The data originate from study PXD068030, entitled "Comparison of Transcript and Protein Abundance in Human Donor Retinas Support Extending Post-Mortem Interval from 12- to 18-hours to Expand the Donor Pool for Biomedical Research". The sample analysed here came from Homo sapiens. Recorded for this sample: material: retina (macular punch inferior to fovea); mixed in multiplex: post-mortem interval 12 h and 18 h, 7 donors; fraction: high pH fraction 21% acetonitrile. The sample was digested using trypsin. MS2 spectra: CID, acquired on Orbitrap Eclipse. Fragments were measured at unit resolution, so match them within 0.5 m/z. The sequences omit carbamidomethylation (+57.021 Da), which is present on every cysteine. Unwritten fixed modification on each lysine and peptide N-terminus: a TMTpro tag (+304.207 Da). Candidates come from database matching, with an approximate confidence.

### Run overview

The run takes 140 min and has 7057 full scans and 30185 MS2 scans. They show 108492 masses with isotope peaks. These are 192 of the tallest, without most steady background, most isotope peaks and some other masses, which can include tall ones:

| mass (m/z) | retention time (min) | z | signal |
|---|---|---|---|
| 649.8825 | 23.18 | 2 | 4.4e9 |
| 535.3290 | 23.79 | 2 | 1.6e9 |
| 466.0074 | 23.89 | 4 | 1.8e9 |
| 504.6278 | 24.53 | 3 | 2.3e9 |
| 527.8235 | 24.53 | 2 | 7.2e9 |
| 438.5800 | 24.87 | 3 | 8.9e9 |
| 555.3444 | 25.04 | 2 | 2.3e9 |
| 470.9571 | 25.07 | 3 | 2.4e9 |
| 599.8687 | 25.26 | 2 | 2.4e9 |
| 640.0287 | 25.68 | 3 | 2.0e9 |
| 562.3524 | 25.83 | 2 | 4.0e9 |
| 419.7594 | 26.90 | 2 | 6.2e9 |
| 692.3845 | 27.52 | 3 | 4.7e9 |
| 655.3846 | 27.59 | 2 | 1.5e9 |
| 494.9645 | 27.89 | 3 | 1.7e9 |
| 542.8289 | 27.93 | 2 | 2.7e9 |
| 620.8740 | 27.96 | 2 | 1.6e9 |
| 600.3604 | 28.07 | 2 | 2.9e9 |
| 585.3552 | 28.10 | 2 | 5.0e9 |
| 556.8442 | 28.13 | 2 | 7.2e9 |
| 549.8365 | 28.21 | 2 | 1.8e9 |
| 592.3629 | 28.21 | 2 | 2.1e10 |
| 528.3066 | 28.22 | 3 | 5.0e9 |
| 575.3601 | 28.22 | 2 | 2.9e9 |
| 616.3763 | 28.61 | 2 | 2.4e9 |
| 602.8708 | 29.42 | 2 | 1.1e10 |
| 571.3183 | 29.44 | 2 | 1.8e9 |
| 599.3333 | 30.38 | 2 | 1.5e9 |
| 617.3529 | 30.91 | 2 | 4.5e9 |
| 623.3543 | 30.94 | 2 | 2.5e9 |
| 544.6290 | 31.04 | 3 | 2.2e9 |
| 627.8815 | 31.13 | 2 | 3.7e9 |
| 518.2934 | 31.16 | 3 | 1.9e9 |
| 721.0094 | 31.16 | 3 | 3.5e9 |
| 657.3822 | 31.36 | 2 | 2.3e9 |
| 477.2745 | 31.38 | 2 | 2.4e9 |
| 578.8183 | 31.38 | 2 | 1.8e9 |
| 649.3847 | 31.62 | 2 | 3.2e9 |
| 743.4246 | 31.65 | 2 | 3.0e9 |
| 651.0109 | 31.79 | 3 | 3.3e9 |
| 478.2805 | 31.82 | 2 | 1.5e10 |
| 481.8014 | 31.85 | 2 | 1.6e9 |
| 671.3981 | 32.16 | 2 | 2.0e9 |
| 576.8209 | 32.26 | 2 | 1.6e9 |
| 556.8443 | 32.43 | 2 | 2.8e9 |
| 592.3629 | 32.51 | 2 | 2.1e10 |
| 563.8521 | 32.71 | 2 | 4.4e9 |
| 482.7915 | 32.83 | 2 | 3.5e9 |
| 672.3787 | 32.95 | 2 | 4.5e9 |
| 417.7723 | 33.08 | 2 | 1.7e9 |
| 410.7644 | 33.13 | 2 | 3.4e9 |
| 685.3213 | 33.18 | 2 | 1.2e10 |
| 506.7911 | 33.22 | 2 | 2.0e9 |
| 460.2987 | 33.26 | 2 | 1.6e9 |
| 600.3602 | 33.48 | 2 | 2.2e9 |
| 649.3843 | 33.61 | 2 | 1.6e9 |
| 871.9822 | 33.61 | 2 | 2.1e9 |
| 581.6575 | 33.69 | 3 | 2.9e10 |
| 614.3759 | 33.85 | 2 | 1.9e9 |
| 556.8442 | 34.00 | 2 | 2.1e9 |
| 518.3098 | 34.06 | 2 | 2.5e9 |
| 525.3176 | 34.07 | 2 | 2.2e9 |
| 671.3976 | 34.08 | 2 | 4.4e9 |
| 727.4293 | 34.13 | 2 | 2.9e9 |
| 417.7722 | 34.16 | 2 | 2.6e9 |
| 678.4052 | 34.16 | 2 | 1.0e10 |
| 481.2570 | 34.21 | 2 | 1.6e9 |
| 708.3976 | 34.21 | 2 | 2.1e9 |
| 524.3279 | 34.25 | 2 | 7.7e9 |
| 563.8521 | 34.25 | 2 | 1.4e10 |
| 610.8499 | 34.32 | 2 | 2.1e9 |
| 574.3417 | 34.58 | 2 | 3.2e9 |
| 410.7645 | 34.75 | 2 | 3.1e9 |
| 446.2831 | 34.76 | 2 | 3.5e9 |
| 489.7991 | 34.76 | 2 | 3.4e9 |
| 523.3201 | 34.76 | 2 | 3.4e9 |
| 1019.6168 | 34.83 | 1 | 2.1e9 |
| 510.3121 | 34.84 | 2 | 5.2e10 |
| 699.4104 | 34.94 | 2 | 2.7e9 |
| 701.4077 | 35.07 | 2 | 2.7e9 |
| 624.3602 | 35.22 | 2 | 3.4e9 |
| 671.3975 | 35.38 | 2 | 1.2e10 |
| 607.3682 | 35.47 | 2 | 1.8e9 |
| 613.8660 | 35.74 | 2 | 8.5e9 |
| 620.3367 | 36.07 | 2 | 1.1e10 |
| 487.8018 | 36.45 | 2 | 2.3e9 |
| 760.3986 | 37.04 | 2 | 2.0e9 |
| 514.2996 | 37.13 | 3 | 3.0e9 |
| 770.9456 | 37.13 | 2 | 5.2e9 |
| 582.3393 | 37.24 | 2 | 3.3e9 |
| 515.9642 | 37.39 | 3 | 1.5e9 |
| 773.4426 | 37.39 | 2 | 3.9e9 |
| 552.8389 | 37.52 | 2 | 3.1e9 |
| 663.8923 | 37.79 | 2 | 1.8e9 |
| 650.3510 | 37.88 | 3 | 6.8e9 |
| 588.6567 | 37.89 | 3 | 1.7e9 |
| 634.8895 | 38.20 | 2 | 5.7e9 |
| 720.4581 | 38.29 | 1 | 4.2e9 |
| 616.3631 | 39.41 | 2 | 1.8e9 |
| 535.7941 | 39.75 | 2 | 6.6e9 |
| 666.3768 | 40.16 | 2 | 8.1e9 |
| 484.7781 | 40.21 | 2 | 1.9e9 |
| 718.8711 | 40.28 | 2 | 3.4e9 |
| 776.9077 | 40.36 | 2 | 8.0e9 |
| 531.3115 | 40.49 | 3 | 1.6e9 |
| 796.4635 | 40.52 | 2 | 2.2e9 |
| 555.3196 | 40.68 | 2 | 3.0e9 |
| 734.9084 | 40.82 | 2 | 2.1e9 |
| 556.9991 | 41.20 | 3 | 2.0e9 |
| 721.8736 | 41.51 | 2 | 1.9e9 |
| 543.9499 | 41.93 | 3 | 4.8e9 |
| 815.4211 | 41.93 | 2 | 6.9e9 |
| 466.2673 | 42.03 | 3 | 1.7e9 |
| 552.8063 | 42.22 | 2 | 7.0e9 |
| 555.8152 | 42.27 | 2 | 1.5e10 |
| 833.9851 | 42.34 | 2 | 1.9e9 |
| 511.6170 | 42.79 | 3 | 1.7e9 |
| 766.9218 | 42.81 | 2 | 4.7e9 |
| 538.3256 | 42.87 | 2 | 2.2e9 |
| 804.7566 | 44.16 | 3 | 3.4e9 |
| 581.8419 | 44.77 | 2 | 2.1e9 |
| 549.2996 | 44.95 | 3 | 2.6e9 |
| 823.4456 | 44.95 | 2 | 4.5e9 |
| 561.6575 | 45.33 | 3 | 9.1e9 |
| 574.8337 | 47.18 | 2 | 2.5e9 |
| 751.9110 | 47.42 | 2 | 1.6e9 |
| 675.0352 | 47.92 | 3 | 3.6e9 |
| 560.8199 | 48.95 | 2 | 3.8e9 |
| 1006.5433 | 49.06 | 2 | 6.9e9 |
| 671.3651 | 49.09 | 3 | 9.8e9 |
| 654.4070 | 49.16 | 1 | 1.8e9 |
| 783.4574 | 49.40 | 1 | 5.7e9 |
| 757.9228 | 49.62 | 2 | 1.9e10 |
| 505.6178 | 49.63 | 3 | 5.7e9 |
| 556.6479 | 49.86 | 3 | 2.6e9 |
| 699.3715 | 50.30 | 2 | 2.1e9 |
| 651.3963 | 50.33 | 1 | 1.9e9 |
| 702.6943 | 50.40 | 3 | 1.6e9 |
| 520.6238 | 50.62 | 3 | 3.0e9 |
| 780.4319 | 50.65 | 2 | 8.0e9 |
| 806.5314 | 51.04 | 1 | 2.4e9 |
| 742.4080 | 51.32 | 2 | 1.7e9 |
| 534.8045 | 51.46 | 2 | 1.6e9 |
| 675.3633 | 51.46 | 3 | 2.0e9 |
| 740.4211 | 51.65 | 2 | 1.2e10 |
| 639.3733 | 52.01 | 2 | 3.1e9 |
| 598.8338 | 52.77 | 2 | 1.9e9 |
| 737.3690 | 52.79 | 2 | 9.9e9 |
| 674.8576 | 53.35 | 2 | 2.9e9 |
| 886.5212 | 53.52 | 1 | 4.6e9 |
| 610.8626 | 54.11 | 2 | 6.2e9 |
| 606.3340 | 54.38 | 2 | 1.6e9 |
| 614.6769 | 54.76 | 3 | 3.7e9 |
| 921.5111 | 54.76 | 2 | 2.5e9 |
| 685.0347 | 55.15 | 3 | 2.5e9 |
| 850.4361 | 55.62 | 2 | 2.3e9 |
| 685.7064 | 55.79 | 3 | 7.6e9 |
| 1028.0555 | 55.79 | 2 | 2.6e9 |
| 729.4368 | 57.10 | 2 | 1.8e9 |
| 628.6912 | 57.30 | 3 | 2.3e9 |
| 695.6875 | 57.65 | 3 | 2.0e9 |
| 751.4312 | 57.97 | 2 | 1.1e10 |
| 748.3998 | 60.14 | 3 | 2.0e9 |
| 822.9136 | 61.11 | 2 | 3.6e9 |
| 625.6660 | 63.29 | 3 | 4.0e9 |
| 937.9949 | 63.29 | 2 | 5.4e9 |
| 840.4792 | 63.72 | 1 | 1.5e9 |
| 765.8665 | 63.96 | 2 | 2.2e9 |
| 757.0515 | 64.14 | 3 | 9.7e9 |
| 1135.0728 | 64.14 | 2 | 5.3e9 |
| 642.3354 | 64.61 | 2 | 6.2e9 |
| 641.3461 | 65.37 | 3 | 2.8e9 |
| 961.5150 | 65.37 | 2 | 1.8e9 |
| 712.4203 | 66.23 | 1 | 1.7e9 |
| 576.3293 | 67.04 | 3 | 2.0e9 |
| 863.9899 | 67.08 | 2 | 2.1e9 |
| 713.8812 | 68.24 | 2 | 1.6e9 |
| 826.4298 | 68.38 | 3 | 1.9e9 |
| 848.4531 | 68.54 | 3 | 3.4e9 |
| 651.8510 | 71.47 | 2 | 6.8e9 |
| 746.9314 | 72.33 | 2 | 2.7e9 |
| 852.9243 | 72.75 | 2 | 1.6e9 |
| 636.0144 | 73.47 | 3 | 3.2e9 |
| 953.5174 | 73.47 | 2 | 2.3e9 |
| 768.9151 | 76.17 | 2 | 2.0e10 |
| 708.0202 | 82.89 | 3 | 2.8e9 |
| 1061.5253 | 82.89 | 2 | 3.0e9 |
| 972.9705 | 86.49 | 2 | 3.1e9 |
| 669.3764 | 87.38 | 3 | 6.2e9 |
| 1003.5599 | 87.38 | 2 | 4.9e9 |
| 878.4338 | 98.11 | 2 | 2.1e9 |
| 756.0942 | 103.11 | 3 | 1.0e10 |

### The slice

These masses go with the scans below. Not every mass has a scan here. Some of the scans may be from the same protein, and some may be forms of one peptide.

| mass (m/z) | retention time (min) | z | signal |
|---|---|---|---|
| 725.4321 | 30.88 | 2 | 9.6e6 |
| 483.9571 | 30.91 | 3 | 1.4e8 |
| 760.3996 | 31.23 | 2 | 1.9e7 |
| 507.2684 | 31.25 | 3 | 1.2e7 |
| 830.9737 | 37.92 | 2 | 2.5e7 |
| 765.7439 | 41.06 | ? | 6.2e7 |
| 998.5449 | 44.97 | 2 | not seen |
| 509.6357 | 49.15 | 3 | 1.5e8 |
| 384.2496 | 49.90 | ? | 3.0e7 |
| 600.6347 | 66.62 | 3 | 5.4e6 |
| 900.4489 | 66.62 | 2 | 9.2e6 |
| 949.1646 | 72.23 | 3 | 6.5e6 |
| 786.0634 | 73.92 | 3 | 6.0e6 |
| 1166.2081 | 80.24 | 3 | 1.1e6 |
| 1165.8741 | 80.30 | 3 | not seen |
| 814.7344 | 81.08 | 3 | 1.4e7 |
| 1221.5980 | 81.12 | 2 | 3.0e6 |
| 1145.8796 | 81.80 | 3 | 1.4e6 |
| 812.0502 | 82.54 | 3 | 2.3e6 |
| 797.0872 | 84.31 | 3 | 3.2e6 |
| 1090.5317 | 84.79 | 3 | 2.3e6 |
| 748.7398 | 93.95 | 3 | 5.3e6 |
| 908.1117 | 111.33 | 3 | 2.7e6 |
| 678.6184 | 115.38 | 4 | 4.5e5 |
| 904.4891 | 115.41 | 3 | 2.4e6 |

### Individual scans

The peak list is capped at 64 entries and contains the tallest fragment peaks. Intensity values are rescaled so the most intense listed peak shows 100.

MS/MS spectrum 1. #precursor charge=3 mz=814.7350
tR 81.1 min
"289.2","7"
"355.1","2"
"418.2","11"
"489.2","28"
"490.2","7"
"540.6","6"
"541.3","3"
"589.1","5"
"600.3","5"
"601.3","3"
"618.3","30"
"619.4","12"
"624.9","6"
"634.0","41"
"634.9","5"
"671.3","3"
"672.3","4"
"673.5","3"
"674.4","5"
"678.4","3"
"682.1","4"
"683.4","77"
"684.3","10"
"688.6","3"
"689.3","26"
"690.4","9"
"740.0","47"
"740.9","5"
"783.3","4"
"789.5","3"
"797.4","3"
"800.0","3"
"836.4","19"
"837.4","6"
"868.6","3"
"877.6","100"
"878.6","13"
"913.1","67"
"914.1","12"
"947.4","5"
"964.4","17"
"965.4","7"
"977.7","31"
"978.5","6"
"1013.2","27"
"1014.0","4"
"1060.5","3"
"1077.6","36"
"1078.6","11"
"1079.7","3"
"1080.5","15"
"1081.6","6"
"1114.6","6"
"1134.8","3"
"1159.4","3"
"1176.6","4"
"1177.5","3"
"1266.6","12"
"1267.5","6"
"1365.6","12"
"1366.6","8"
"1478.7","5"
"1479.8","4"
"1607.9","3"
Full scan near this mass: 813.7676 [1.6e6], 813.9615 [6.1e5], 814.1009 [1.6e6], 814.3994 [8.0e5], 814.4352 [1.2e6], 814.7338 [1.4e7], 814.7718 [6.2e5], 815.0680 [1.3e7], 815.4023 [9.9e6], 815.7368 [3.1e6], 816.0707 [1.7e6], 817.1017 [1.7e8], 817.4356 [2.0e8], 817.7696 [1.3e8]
Suggested sequence: QSSAESDAWVLQFAEAENR - firm, 99%
Identified fragments: 289.2 = y2, 418.2 = y3, 489.2 = y4, 490.2 = y4 13C, 589.1 = y10²⁺, 600.3 = y5-H2O, 618.3 = y5, 619.4 = y5 13C, 624.9 = b9-H2O²⁺, 634.0 = b9²⁺, 671.3 = y6-H2O, 672.3 = y6-NH3, 674.4 = b10-H2O²⁺, 678.4 = b4, 682.1 = y11²⁺, 683.4 = b10²⁺, 689.3 = y6, 690.4 = y6 13C, 740.0 = b11²⁺, 789.5 = b5-H2O, 836.4 = y7, 837.4 = y7 13C, 868.6 = b13-H2O²⁺, 877.6 = b13²⁺, 913.1 = b14²⁺, 947.4 = y8-NH3, 964.4 = y8, 965.4 = y8 13C, 977.7 = b15²⁺, 1013.2 = b16²⁺, 1060.5 = y9-NH3, 1077.6 = b17²⁺ or y9, 1080.5 = b8, 1081.6 = b8 13C, 1134.8 = b18²⁺, 1176.6 = y10, 1177.5 = y10 13C, 1266.6 = b9, 1267.5 = b9 13C, 1365.6 = b10, 1366.6 = b10 13C, 1478.7 = b11, 1479.8 = b11 13C

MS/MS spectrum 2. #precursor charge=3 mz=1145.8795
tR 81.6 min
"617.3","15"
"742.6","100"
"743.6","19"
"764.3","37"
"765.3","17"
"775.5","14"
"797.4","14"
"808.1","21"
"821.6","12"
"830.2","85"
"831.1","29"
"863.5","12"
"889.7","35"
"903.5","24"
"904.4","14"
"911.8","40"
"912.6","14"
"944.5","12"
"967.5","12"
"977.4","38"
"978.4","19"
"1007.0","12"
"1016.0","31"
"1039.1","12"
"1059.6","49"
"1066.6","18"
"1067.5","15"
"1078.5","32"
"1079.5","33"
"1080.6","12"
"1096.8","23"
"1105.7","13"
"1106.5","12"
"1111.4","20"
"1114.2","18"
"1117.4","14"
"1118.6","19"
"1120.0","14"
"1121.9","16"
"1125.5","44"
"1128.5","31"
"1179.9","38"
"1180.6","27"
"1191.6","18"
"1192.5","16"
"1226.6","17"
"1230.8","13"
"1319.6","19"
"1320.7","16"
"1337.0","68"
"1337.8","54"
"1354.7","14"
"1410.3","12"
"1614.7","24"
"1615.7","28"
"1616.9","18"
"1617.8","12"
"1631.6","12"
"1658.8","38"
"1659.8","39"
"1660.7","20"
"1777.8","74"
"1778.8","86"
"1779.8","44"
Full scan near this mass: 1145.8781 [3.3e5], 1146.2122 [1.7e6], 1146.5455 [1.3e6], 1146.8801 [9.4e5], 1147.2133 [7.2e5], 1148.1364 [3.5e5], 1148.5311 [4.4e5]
Suggested sequence: EEVLQYCQEMYPELQITNVM[Oxidation]EANQR - firm, 99%
Identified fragments: 617.3 = y5, 764.3 = y6, 765.3 = y6 13C, 775.5 = b4, 830.2 = y14²⁺, 863.5 = y7, 903.5 = b5, 904.4 = b5 13C, 911.8 = y15²⁺, 977.4 = y8, 978.4 = y8 13C, 1066.6 = b6, 1067.5 = b6 13C, 1078.5 = y9, 1105.7 = y18²⁺, 1114.2 = b15-H2O²⁺, 1179.9 = b16²⁺, 1191.6 = y10, 1192.5 = y10 13C, 1226.6 = b7, 1319.6 = y11, 1320.7 = y11 13C, 1337.0 = b19²⁺, 1354.7 = b8, 1410.3 = b20²⁺, 1614.7 = b10, 1615.7 = b10 13C, 1658.8 = y14, 1659.8 = y14 13C, 1777.8 = b11, 1778.8 = b11 13C

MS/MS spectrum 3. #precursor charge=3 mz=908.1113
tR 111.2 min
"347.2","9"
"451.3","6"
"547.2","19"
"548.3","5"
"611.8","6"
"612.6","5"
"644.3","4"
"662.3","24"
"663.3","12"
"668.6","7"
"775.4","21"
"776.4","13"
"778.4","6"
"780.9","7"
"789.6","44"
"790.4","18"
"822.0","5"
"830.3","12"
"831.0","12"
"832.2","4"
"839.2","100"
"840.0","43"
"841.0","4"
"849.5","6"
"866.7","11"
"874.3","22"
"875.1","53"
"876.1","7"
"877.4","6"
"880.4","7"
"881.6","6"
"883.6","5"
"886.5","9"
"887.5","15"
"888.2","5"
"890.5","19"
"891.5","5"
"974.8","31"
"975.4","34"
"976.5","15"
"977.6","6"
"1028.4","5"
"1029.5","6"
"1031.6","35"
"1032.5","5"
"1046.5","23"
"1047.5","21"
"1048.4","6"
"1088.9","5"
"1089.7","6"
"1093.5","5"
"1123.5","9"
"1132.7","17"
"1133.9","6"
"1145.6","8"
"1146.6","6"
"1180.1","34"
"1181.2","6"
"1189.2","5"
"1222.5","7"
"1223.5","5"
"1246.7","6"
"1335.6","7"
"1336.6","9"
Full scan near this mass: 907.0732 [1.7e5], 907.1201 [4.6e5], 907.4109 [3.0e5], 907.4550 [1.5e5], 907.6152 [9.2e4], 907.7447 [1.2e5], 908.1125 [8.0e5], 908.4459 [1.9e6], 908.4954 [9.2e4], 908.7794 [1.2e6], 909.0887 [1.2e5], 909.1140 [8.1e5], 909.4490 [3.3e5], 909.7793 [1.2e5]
Suggested sequence: FYYADEELNQVAAELDSLDGR - firm, 99%
Identified fragments: 347.2 = y3, 547.2 = y5, 548.3 = y5 13C, 644.3 = y6-H2O, 662.3 = y6, 663.3 = y6 13C, 775.4 = y7, 776.4 = y7 13C, 778.4 = b3, 789.6 = b10²⁺, 839.2 = b11²⁺, 849.5 = b4, 874.3 = b12²⁺, 886.5 = y8-H2O, 974.8 = b14²⁺, 975.4 = y9, 976.5 = y9 13C, 1029.5 = y10-NH3, 1046.5 = y10, 1093.5 = b6, 1123.5 = b17-H2O²⁺ or b17-NH3²⁺, 1145.6 = y11, 1146.6 = y11 13C, 1222.5 = b7, 1223.5 = b7 13C, 1335.6 = b8

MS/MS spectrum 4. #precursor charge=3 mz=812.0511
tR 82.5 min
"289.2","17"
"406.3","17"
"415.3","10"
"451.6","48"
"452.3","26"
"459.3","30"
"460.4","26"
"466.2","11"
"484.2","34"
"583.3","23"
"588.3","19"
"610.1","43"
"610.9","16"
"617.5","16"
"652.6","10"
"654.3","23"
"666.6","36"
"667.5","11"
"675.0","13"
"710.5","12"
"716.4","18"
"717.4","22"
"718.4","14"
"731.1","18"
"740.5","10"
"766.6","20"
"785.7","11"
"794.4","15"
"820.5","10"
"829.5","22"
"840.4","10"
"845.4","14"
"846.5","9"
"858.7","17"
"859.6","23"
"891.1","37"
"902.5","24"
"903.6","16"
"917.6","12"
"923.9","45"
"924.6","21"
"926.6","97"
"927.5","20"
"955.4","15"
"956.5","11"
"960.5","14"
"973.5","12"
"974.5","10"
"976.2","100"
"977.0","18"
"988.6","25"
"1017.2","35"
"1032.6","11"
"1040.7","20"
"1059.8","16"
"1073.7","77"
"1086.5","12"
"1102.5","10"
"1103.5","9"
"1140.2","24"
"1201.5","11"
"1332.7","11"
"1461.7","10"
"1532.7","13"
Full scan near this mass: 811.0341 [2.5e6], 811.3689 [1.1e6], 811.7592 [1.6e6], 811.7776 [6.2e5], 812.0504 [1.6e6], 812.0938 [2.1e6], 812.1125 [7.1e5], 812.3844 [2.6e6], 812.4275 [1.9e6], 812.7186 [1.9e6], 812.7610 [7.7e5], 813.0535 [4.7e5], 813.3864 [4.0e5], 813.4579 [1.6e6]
Suggested sequence: SPNIIMSDADMDWAVEQAH - good, 90%
Identified fragments: 466.2 = y4-H2O, 484.2 = y4, 583.3 = y5, 617.5 = b9²⁺, 654.3 = y6, 675.0 = b10²⁺, 716.4 = b4, 740.5 = b11²⁺, 829.5 = b5, 840.4 = y7, 891.1 = b13²⁺, 917.6 = b14-H2O²⁺, 926.6 = b14²⁺, 955.4 = y8, 956.5 = y8 13C, 960.5 = b6, 973.5 = y17²⁺, 976.2 = b15²⁺, 1040.7 = b16²⁺, 1086.5 = y9, 1140.2 = b18²⁺, 1201.5 = y10, 1461.7 = b11-H2O

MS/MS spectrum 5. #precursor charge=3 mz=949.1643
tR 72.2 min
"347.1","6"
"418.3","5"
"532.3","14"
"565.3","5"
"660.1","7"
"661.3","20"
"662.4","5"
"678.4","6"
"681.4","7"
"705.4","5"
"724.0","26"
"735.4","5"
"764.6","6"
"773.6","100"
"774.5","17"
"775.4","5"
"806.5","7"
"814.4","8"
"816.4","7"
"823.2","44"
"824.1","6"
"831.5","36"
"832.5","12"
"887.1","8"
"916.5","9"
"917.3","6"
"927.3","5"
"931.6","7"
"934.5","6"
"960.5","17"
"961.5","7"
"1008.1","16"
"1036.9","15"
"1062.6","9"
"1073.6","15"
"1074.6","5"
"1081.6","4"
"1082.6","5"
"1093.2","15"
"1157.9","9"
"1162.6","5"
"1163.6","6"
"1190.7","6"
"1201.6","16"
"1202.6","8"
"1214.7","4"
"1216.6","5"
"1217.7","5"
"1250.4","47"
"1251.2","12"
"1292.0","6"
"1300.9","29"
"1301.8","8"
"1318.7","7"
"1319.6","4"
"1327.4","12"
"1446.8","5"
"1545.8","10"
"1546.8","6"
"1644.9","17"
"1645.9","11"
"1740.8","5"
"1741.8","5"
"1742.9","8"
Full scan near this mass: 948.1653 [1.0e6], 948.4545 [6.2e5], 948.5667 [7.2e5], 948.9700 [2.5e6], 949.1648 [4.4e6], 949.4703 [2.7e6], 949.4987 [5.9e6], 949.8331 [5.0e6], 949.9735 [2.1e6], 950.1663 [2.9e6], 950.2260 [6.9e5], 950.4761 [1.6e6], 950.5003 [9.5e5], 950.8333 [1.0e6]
Suggested sequence: MELQQQQQQVVQLEGLENATAR - firm, 99%
Identified fragments: 347.1 = y3, 418.3 = y4, 532.3 = y5, 565.3 = b2, 661.3 = y6, 662.4 = y6 13C, 678.4 = b3, 724.0 = b9²⁺, 764.6 = y14²⁺, 773.6 = b10²⁺, 806.5 = b4, 823.2 = b11²⁺, 831.5 = y8, 832.5 = y8 13C, 887.1 = b12²⁺, 916.5 = b5-H2O, 917.3 = b5-H2O 13C, 934.5 = b5, 960.5 = y9, 961.5 = y9 13C, 1008.1 = b14²⁺, 1036.9 = b15²⁺, 1062.6 = b6, 1073.6 = y10, 1074.6 = y10 13C, 1093.2 = b16²⁺, 1157.9 = b17²⁺, 1162.6 = a7, 1190.7 = b7, 1201.6 = y11, 1202.6 = y11 13C, 1214.7 = b18²⁺, 1250.4 = b19²⁺, 1300.9 = b20²⁺, 1318.7 = b8, 1319.6 = b8 13C, 1327.4 = b21-H2O²⁺, 1446.8 = b9, 1545.8 = b10, 1546.8 = b10 13C, 1644.9 = b11, 1645.9 = b11 13C

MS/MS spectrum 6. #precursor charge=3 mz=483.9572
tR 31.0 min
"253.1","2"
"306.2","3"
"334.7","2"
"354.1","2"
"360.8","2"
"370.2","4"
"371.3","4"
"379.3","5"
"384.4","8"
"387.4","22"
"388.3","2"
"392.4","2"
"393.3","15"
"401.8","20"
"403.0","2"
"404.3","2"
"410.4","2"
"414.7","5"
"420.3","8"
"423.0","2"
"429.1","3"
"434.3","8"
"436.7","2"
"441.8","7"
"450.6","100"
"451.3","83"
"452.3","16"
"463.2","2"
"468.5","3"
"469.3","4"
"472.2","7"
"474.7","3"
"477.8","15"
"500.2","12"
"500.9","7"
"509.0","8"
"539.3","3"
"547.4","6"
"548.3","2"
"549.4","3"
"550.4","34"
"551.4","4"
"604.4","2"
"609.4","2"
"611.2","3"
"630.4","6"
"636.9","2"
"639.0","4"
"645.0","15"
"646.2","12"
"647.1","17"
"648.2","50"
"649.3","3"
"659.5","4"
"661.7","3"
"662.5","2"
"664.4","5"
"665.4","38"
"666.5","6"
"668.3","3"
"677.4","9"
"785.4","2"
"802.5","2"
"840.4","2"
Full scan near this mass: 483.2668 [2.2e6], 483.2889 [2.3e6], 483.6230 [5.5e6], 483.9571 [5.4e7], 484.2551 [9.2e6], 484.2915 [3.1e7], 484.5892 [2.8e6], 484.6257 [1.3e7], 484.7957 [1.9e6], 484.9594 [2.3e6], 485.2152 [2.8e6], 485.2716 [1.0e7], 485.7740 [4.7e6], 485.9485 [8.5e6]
Suggested sequence: EITHDVK - firm, 99%
Identified fragments: 384.4 = b4-H2O²⁺, 393.3 = b4²⁺, 401.8 = y4²⁺, 434.3 = b1, 450.6 = b5²⁺, 451.3 = y1, 477.8 = parent-H2O³⁺, 509.0 = y6²⁺, 547.4 = b2, 548.3 = b2 13C, 550.4 = y2, 551.4 = y2 13C, 630.4 = b3-H2O, 648.2 = b3, 649.3 = b3 13C, 665.4 = y3, 666.5 = y3 13C, 785.4 = b4, 802.5 = y4

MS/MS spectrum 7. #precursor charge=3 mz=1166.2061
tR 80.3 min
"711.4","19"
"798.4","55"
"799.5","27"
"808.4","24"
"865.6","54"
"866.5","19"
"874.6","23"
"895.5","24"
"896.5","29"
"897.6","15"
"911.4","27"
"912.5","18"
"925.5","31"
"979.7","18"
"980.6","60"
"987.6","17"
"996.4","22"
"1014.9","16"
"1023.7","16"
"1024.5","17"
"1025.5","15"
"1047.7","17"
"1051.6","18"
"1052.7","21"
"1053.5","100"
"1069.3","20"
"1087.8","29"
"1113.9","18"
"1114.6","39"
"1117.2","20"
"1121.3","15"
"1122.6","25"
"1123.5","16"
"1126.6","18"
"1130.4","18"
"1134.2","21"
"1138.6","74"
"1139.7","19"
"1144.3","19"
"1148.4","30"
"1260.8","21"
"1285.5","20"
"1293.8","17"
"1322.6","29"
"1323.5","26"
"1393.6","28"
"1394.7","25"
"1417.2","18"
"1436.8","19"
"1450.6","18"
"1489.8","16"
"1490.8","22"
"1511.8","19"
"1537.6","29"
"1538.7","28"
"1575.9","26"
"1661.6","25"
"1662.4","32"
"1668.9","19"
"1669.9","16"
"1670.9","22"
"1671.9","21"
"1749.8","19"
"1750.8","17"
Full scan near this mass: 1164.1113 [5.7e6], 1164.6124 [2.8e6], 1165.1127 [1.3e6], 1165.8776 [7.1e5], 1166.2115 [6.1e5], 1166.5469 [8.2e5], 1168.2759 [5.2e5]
Suggested sequence: TEEGSGPCAEAGSPDQEGFFN[Deamidated]LLSHVQGDR - tentative, 50% or TEEGSGPCAEAGSPDQ[Deamidated]EGFFNLLSHVQGDR - speculative, 35% or TEEGSGPCAEAGSPDQEGFFNLLSHVQGDR with an M+1 precursor - speculative, 10%
Identified fragments for the first candidate: 711.4 = y6, 798.4 = y7, 799.5 = y7 13C, 808.4 = b5, 865.6 = b6 or y15-H2O²⁺, 874.6 = y15²⁺, 911.4 = y8, 912.5 = y8 13C, 980.6 = y17²⁺, 1024.5 = y9, 1052.7 = y19²⁺, 1122.6 = b8, 1123.5 = b8 13C, 1293.8 = b22²⁺, 1322.6 = b10, 1323.5 = b10 13C, 1393.6 = b11, 1394.7 = b11 13C, 1417.2 = y27²⁺, 1450.6 = b12, 1490.8 = y13, 1511.8 = b26²⁺, 1537.6 = b13, 1538.7 = b13 13C, 1575.9 = b27²⁺, 1749.8 = b15, 1750.8 = b15 13C

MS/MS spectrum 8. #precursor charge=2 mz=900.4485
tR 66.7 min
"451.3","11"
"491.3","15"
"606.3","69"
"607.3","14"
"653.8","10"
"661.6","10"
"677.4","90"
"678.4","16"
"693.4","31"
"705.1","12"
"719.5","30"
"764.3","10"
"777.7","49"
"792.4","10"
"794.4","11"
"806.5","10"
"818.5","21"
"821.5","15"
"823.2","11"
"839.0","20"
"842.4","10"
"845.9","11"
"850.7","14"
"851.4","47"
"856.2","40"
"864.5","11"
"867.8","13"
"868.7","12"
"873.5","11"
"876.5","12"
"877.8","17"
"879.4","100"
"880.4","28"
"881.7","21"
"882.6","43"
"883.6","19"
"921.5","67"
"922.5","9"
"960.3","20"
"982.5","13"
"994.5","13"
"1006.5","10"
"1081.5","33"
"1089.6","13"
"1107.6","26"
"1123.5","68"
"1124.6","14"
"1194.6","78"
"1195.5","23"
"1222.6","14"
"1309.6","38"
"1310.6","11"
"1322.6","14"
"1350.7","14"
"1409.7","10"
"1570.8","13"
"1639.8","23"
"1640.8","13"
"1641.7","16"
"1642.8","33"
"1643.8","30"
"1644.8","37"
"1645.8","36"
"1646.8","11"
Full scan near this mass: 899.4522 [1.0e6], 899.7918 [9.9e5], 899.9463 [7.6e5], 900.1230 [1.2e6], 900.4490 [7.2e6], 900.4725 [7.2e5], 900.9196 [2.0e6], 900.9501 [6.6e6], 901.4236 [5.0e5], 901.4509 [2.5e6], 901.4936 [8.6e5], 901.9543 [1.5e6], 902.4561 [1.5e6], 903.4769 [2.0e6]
Suggested sequence: WDISDSDVQQFR - firm, 99%
Identified fragments: 491.3 = b1, 606.3 = b2, 607.3 = b2 13C, 677.4 = y5, 678.4 = y5 13C, 719.5 = b3, 792.4 = y6, 806.5 = b4, 879.4 = y7, 880.4 = y7 13C, 921.5 = b5, 922.5 = b5 13C, 994.5 = y8, 1081.5 = y9, 1123.5 = b7, 1124.6 = b7 13C, 1194.6 = y10, 1195.5 = y10 13C, 1222.6 = b8, 1309.6 = y11, 1310.6 = y11 13C, 1322.6 = a9, 1350.7 = b9

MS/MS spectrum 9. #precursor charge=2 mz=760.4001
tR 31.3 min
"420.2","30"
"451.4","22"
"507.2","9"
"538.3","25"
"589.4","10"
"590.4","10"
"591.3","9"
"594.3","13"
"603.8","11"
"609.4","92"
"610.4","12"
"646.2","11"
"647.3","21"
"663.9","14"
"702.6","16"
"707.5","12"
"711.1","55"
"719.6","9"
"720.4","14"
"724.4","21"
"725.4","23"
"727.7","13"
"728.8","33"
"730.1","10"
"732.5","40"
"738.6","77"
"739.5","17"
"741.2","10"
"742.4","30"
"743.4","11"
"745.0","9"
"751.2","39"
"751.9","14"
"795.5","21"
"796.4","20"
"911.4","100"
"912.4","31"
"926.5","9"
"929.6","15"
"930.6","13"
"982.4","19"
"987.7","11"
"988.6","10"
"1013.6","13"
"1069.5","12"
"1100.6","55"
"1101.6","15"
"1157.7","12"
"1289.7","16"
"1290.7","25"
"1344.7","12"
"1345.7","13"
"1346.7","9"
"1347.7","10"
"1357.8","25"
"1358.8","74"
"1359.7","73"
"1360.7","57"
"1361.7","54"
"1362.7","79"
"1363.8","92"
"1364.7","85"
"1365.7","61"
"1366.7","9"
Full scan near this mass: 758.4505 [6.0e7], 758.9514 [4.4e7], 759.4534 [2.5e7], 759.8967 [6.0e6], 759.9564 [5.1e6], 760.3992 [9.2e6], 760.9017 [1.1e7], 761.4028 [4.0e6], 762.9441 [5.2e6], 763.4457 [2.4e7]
Suggested sequence: DSSMADASK - firm, 99%
Identified fragments: 420.2 = b1, 451.4 = y1, 507.2 = b2, 538.3 = y2, 594.3 = b3, 609.4 = y3, 610.4 = y3 13C, 724.4 = y4, 725.4 = b4, 751.2 = parent-H2O²⁺, 795.5 = y5, 911.4 = b6, 912.4 = b6 13C, 926.5 = y6, 982.4 = b7, 1013.6 = y7, 1069.5 = b8, 1100.6 = y8, 1101.6 = y8 13C

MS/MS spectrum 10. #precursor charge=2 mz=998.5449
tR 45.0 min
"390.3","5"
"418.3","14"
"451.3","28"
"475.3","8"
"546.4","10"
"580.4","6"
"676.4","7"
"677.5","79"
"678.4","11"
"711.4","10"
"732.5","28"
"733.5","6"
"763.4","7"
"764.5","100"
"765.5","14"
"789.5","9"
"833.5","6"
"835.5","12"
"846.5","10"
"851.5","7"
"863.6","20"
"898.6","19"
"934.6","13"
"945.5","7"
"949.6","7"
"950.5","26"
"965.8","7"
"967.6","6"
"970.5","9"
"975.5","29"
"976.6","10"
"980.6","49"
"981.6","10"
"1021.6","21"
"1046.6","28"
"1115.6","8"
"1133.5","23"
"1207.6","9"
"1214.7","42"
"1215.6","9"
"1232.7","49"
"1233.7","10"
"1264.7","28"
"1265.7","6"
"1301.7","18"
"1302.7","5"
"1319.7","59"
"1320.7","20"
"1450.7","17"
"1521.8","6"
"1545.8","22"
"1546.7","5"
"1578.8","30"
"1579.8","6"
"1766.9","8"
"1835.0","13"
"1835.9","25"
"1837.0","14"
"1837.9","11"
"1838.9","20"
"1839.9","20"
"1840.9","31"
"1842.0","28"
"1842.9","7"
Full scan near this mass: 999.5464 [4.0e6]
Suggested sequence: LGAGEGGEASVSPEK - firm, 99%
Identified fragments: 390.3 = a1, 418.3 = b1, 451.3 = y1, 475.3 = b2, 546.4 = b3, 580.4 = y2, 677.5 = y3, 678.4 = y3 13C, 732.5 = b5, 733.5 = b5 13C, 764.5 = y4, 765.5 = y4 13C, 789.5 = b6, 846.5 = b7, 863.6 = y5, 950.5 = y6, 975.5 = b8, 976.6 = b8 13C, 1021.6 = y7, 1046.6 = b9, 1115.6 = b10-H2O, 1133.5 = b10, 1207.6 = y9, 1214.7 = b11-H2O, 1215.6 = b11-H2O 13C, 1232.7 = b11, 1233.7 = b11 13C, 1264.7 = y10, 1265.7 = y10 13C, 1301.7 = b12-H2O, 1302.7 = b12-H2O 13C, 1319.7 = b12, 1320.7 = b12 13C, 1450.7 = y12, 1521.8 = y13, 1545.8 = b14, 1546.7 = b14 13C, 1578.8 = y14, 1579.8 = y14 13C

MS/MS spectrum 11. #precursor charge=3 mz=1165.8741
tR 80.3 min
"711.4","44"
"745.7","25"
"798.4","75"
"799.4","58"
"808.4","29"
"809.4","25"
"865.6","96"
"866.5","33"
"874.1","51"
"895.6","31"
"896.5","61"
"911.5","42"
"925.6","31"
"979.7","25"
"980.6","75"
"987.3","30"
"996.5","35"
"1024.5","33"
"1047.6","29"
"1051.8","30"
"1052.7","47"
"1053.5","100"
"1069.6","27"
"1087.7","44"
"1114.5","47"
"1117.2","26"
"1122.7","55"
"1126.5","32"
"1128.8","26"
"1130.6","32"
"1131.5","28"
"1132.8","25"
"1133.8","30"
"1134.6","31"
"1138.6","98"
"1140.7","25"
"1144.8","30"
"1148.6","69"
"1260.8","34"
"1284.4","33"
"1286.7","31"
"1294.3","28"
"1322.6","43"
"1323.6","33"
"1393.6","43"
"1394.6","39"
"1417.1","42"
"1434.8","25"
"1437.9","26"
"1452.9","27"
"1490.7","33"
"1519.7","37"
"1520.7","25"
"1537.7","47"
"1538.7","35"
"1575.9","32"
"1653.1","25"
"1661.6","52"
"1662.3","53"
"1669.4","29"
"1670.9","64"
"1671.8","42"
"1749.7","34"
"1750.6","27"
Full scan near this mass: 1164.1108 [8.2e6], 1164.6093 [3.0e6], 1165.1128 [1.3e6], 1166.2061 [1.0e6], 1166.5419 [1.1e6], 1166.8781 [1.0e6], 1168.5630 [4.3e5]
Suggested sequence: TEEGSGPCAEAGSPDQEGFFNLLSHVQGDR - firm, 99%
Identified fragments: 711.4 = y6, 745.7 = y13²⁺, 798.4 = y7, 808.4 = b5, 874.1 = y15²⁺, 911.5 = y8, 1024.5 = y9, 1087.7 = y20²⁺, 1122.7 = b8, 1138.6 = y10, 1322.6 = b10, 1323.6 = b10 13C, 1393.6 = b11 or b24²⁺, 1417.1 = y27²⁺, 1452.9 = b25-H2O²⁺, 1519.7 = b13-H2O, 1520.7 = b13-H2O 13C, 1537.7 = b13, 1538.7 = b13 13C, 1661.6 = b29²⁺, 1749.7 = b15, 1750.6 = b15 13C

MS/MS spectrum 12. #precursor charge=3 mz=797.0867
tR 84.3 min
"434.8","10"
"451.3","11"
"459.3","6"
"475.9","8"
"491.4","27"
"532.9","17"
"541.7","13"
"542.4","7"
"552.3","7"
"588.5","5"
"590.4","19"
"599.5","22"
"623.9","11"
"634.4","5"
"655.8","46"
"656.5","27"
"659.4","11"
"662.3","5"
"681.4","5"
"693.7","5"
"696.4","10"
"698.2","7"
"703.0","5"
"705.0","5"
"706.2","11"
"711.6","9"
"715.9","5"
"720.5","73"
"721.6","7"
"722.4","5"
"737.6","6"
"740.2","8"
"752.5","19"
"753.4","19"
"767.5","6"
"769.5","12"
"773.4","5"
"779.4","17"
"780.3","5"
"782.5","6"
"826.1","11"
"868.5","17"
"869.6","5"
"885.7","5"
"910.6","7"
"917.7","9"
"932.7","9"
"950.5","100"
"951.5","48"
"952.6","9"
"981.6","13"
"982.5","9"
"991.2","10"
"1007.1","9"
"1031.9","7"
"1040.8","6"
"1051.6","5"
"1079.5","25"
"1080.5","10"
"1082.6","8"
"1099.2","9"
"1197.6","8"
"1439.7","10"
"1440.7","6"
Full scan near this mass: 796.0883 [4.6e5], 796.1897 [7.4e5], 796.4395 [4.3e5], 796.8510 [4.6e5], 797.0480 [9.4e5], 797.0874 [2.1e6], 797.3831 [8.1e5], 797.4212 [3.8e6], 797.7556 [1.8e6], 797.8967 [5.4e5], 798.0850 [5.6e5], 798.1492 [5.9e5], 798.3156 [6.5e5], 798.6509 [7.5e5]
Suggested sequence: TVEYALTDLEPATEYTLR - firm, 99%
Identified fragments: 475.9 = y8²⁺, 491.4 = b6²⁺, 552.3 = y4, 599.5 = b8²⁺, 634.4 = b3, 655.8 = b9²⁺, 681.4 = y5, 705.0 = y12²⁺, 711.6 = b10-H2O²⁺, 720.5 = b10²⁺, 752.5 = y13-H2O²⁺, 779.4 = b4-H2O, 780.3 = b4-H2O 13C, 782.5 = y6, 868.5 = b5, 869.6 = b5 13C, 910.6 = b14-H2O²⁺, 950.5 = y8, 951.5 = y8 13C, 981.6 = b6, 982.5 = b6 13C, 1051.6 = b16²⁺, 1079.5 = y9, 1080.5 = y9 13C, 1082.6 = b7, 1099.2 = b17-H2O²⁺, 1197.6 = b8, 1439.7 = b10, 1440.7 = b10 13C

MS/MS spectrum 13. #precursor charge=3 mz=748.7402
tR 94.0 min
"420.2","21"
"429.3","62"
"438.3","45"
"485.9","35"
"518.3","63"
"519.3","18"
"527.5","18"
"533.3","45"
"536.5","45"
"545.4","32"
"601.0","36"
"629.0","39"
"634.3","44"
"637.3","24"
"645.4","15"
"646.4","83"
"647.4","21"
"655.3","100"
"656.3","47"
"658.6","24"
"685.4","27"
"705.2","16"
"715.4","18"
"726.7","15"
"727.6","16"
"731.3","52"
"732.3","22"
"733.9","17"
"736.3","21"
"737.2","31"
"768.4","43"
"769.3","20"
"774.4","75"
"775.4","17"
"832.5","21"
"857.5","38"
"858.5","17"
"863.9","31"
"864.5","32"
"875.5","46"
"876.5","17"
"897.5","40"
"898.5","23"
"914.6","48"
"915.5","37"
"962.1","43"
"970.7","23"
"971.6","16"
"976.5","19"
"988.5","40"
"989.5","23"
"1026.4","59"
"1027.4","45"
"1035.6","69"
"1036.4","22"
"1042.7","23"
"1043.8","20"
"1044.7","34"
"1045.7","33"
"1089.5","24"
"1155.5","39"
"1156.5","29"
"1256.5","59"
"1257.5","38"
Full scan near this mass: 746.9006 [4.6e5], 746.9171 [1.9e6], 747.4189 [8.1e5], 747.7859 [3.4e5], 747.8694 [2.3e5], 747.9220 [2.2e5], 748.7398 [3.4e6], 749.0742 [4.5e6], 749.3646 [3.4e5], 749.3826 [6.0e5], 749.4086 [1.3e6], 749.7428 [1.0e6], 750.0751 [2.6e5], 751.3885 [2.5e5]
Suggested sequence: DLLQTLTEEELHTLER - firm, 99%
Identified fragments: 420.2 = b1, 518.3 = y4, 519.3 = y4 13C, 533.3 = b2, 601.0 = b8-H2O²⁺, 629.0 = y10²⁺, 637.3 = y5-H2O, 646.4 = b3, 647.4 = b3 13C, 655.3 = y5, 656.3 = y5 13C, 685.4 = y11²⁺, 736.3 = y12²⁺, 768.4 = y6, 769.3 = y6 13C, 774.4 = b4, 775.4 = b4 13C, 857.5 = b5-H2O, 863.9 = b12²⁺, 875.5 = b5, 876.5 = b5 13C, 897.5 = y7, 898.5 = y7 13C, 914.6 = b13²⁺, 988.5 = b6, 989.5 = b6 13C, 1026.4 = y8, 1027.4 = y8 13C, 1035.6 = b15²⁺, 1089.5 = b7, 1155.5 = y9, 1156.5 = y9 13C, 1256.5 = y10, 1257.5 = y10 13C

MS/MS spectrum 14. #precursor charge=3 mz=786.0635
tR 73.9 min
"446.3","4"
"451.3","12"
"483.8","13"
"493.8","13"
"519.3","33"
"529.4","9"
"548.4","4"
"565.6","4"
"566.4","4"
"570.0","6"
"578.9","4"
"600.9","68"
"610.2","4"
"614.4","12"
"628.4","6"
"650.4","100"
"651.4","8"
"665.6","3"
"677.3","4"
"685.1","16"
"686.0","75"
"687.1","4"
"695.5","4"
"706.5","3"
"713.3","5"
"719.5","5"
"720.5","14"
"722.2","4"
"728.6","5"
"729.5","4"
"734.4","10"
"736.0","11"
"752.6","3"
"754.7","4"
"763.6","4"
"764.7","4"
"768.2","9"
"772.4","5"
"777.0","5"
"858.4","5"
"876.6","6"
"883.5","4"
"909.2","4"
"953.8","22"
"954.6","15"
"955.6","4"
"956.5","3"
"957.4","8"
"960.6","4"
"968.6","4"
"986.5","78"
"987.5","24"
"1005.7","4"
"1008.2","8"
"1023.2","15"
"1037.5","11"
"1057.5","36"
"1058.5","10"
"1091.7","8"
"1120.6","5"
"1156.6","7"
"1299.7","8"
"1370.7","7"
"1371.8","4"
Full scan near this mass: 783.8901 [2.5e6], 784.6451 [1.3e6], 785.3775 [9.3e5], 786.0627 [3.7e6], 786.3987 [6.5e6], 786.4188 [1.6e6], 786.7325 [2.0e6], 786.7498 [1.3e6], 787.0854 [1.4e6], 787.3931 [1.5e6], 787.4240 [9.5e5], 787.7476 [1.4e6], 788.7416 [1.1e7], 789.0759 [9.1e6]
Suggested sequence: DFGGDVAAYVAPTNDLN[Deamidated]GVR - fair, 80% or DFGGDVAAYVAPTN[Deamidated]DLNGVR - speculative, 5% or none of these - speculative, 15%
The site of the modification is ambiguous.
Identified fragments for the first candidate: 446.3 = y4, 483.8 = b7²⁺, 493.8 = y9²⁺, 519.3 = b8²⁺, 529.4 = y10²⁺, 578.9 = y11²⁺, 600.9 = b9²⁺, 650.4 = b10²⁺, 686.0 = b11²⁺, 734.4 = b12²⁺, 968.6 = y9-H2O, 986.5 = y9, 987.5 = y9 13C, 1037.5 = b8, 1057.5 = y10, 1058.5 = y10 13C, 1091.7 = b19²⁺, 1156.6 = y11, 1299.7 = b10, 1370.7 = b11, 1371.8 = b11 13C

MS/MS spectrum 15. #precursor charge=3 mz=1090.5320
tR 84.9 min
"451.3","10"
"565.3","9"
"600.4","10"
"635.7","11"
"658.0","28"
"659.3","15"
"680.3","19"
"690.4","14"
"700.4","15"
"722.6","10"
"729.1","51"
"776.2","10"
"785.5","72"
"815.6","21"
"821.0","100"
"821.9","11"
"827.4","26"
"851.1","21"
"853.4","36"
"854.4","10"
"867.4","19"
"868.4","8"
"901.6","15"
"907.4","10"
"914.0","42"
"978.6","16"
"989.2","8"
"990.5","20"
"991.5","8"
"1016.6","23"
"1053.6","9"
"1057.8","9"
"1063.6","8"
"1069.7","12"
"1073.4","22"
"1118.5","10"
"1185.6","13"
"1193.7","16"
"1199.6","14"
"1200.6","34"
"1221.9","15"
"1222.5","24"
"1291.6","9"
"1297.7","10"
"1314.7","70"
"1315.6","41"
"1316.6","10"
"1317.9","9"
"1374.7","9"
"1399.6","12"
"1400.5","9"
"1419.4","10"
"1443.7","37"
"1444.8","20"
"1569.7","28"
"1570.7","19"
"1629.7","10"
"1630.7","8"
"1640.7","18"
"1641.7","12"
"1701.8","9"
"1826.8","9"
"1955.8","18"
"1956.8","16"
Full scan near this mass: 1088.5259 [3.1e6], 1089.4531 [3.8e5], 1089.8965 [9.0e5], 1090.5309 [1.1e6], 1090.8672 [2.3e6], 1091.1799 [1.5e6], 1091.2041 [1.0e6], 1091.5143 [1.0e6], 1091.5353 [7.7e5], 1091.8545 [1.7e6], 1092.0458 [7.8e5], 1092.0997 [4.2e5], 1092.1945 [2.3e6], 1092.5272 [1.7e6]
Suggested sequence: SEQEEYEAEGIAWEPVQYFN[Deamidated]NK - good, 90% or SEQEEYEAEGIAWEPVQYFNN[Deamidated]K - speculative, 10%
The site of the modification is ambiguous.
Identified fragments for the first candidate: 451.3 = y1, 565.3 = y2, 658.0 = y8²⁺, 680.3 = y3, 700.4 = b9²⁺, 722.6 = y9²⁺, 729.1 = b10²⁺, 785.5 = b11²⁺, 815.6 = y10²⁺, 821.0 = b12²⁺, 827.4 = y4, 851.1 = y11²⁺, 907.4 = b5 or y12²⁺, 914.0 = b13²⁺, 978.6 = b14²⁺, 990.5 = y5, 991.5 = y5 13C, 1118.5 = y6, 1199.6 = y7-H2O or b7, 1200.6 = y7-NH3, 1222.5 = b18²⁺, 1297.7 = y8-NH3, 1314.7 = y8, 1315.6 = y8 13C, 1399.6 = b9, 1400.5 = b9 13C, 1443.7 = y9, 1444.8 = y9 13C, 1569.7 = b11, 1570.7 = b11 13C, 1629.7 = y10, 1630.7 = y10 13C, 1640.7 = b12, 1641.7 = b12 13C, 1826.8 = b13, 1955.8 = b14, 1956.8 = b14 13C

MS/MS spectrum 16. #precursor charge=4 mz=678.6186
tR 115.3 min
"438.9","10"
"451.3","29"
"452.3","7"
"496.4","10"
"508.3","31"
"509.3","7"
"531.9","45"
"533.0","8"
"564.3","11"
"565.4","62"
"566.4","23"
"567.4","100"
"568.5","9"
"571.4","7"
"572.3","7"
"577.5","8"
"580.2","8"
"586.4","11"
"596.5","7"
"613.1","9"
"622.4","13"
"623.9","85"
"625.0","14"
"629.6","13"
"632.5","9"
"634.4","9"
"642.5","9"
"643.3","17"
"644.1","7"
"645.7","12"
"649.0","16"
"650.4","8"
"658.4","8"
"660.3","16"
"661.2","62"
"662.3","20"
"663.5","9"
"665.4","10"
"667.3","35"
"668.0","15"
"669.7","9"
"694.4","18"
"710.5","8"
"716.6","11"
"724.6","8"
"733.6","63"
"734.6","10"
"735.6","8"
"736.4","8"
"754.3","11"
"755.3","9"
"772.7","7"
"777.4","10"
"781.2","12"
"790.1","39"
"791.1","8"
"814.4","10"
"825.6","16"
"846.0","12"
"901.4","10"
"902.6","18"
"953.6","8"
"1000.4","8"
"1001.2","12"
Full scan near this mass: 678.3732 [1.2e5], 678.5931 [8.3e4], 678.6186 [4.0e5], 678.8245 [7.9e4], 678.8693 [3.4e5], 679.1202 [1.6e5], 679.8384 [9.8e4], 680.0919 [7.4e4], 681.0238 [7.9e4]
Suggested sequence: EVDEVDAALSDLEITLEGGK - firm, 99%
Identified fragments: 451.3 = y1, 452.3 = y1 13C, 508.3 = y2, 509.3 = y2 13C, 531.9 = b7²⁺, 565.4 = y3, 566.4 = y3 13C, 567.4 = b8²⁺, 667.3 = b10²⁺, 694.4 = y4, 733.6 = y11²⁺, 777.4 = b4, 790.1 = y12²⁺, 825.6 = y13²⁺, 846.0 = b13²⁺, 902.6 = b14²⁺

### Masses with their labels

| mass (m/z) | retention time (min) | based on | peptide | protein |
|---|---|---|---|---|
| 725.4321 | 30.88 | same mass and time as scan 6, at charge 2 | EITHDVK | APLP2 |
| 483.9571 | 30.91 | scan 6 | EITHDVK | APLP2 |
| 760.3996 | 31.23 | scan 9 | DSSMADASK | SIN3A |
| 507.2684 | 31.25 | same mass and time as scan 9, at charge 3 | DSSMADASK | SIN3A |
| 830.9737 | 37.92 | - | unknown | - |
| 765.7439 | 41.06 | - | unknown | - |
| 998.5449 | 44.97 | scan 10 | LGAGEGGEASVSPEK | TCOF1 |
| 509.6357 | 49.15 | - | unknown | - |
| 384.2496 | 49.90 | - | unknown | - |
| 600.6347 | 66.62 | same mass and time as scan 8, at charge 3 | WDISDSDVQQFR | COL14A1 |
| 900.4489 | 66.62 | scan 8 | WDISDSDVQQFR | COL14A1 |
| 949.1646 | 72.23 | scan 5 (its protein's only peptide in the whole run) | MELQQQQQQVVQLEGLENATAR | TMCC1 (rests on one peptide) |
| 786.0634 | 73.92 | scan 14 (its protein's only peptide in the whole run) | DFGGDVAAYVAPTNDLN[Deamidated]GVR (site uncertain) | CLUH (rests on one peptide) |
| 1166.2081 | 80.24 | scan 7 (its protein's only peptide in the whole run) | TEEGSGPCAEAGSPDQEGFFN[Deamidated]LLSHVQGDR (modification uncertain) | PCP2 (rests on one peptide) |
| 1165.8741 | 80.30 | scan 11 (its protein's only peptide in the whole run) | TEEGSGPCAEAGSPDQEGFFNLLSHVQGDR | PCP2 (rests on one peptide) |
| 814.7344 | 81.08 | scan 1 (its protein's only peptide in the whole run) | QSSAESDAWVLQFAEAENR | MAB21L1 (rests on one peptide) |
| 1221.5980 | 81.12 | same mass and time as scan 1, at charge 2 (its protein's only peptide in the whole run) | QSSAESDAWVLQFAEAENR | MAB21L1 (rests on one peptide) |
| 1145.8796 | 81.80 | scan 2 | EEVLQYCQEMYPELQITNVM[Oxidation]EANQR | APLP2 |
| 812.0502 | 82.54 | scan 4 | SPNIIMSDADMDWAVEQAH | ALDH2 |
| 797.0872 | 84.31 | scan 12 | TVEYALTDLEPATEYTLR | TNC |
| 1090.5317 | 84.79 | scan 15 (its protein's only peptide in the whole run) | SEQEEYEAEGIAWEPVQYFN[Deamidated]NK (site uncertain) | MYO1C (rests on one peptide) |
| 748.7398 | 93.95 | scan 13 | DLLQTLTEEELHTLER | ZFYVE28 |
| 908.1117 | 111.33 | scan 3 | FYYADEELNQVAAELDSLDGR | ZFYVE28 |
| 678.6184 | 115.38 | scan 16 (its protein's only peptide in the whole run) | EVDEVDAALSDLEITLEGGK | FERMT2 (rests on one peptide) |
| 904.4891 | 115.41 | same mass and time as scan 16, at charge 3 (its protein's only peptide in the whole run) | EVDEVDAALSDLEITLEGGK | FERMT2 (rests on one peptide) |

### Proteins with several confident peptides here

- Scans 2 and 6: 2 peptides of Amyloid beta precursor like protein 2 (APLP2, Q06481). These scans cover residues 85-109 and 301-307 of its 763 residues.
- Scans 3 and 13: 2 peptides of Lateral signaling target protein 2 homolog (ZFYVE28, Q9HCC9). These scans cover residues 23-43 and 269-284 of its 887 residues.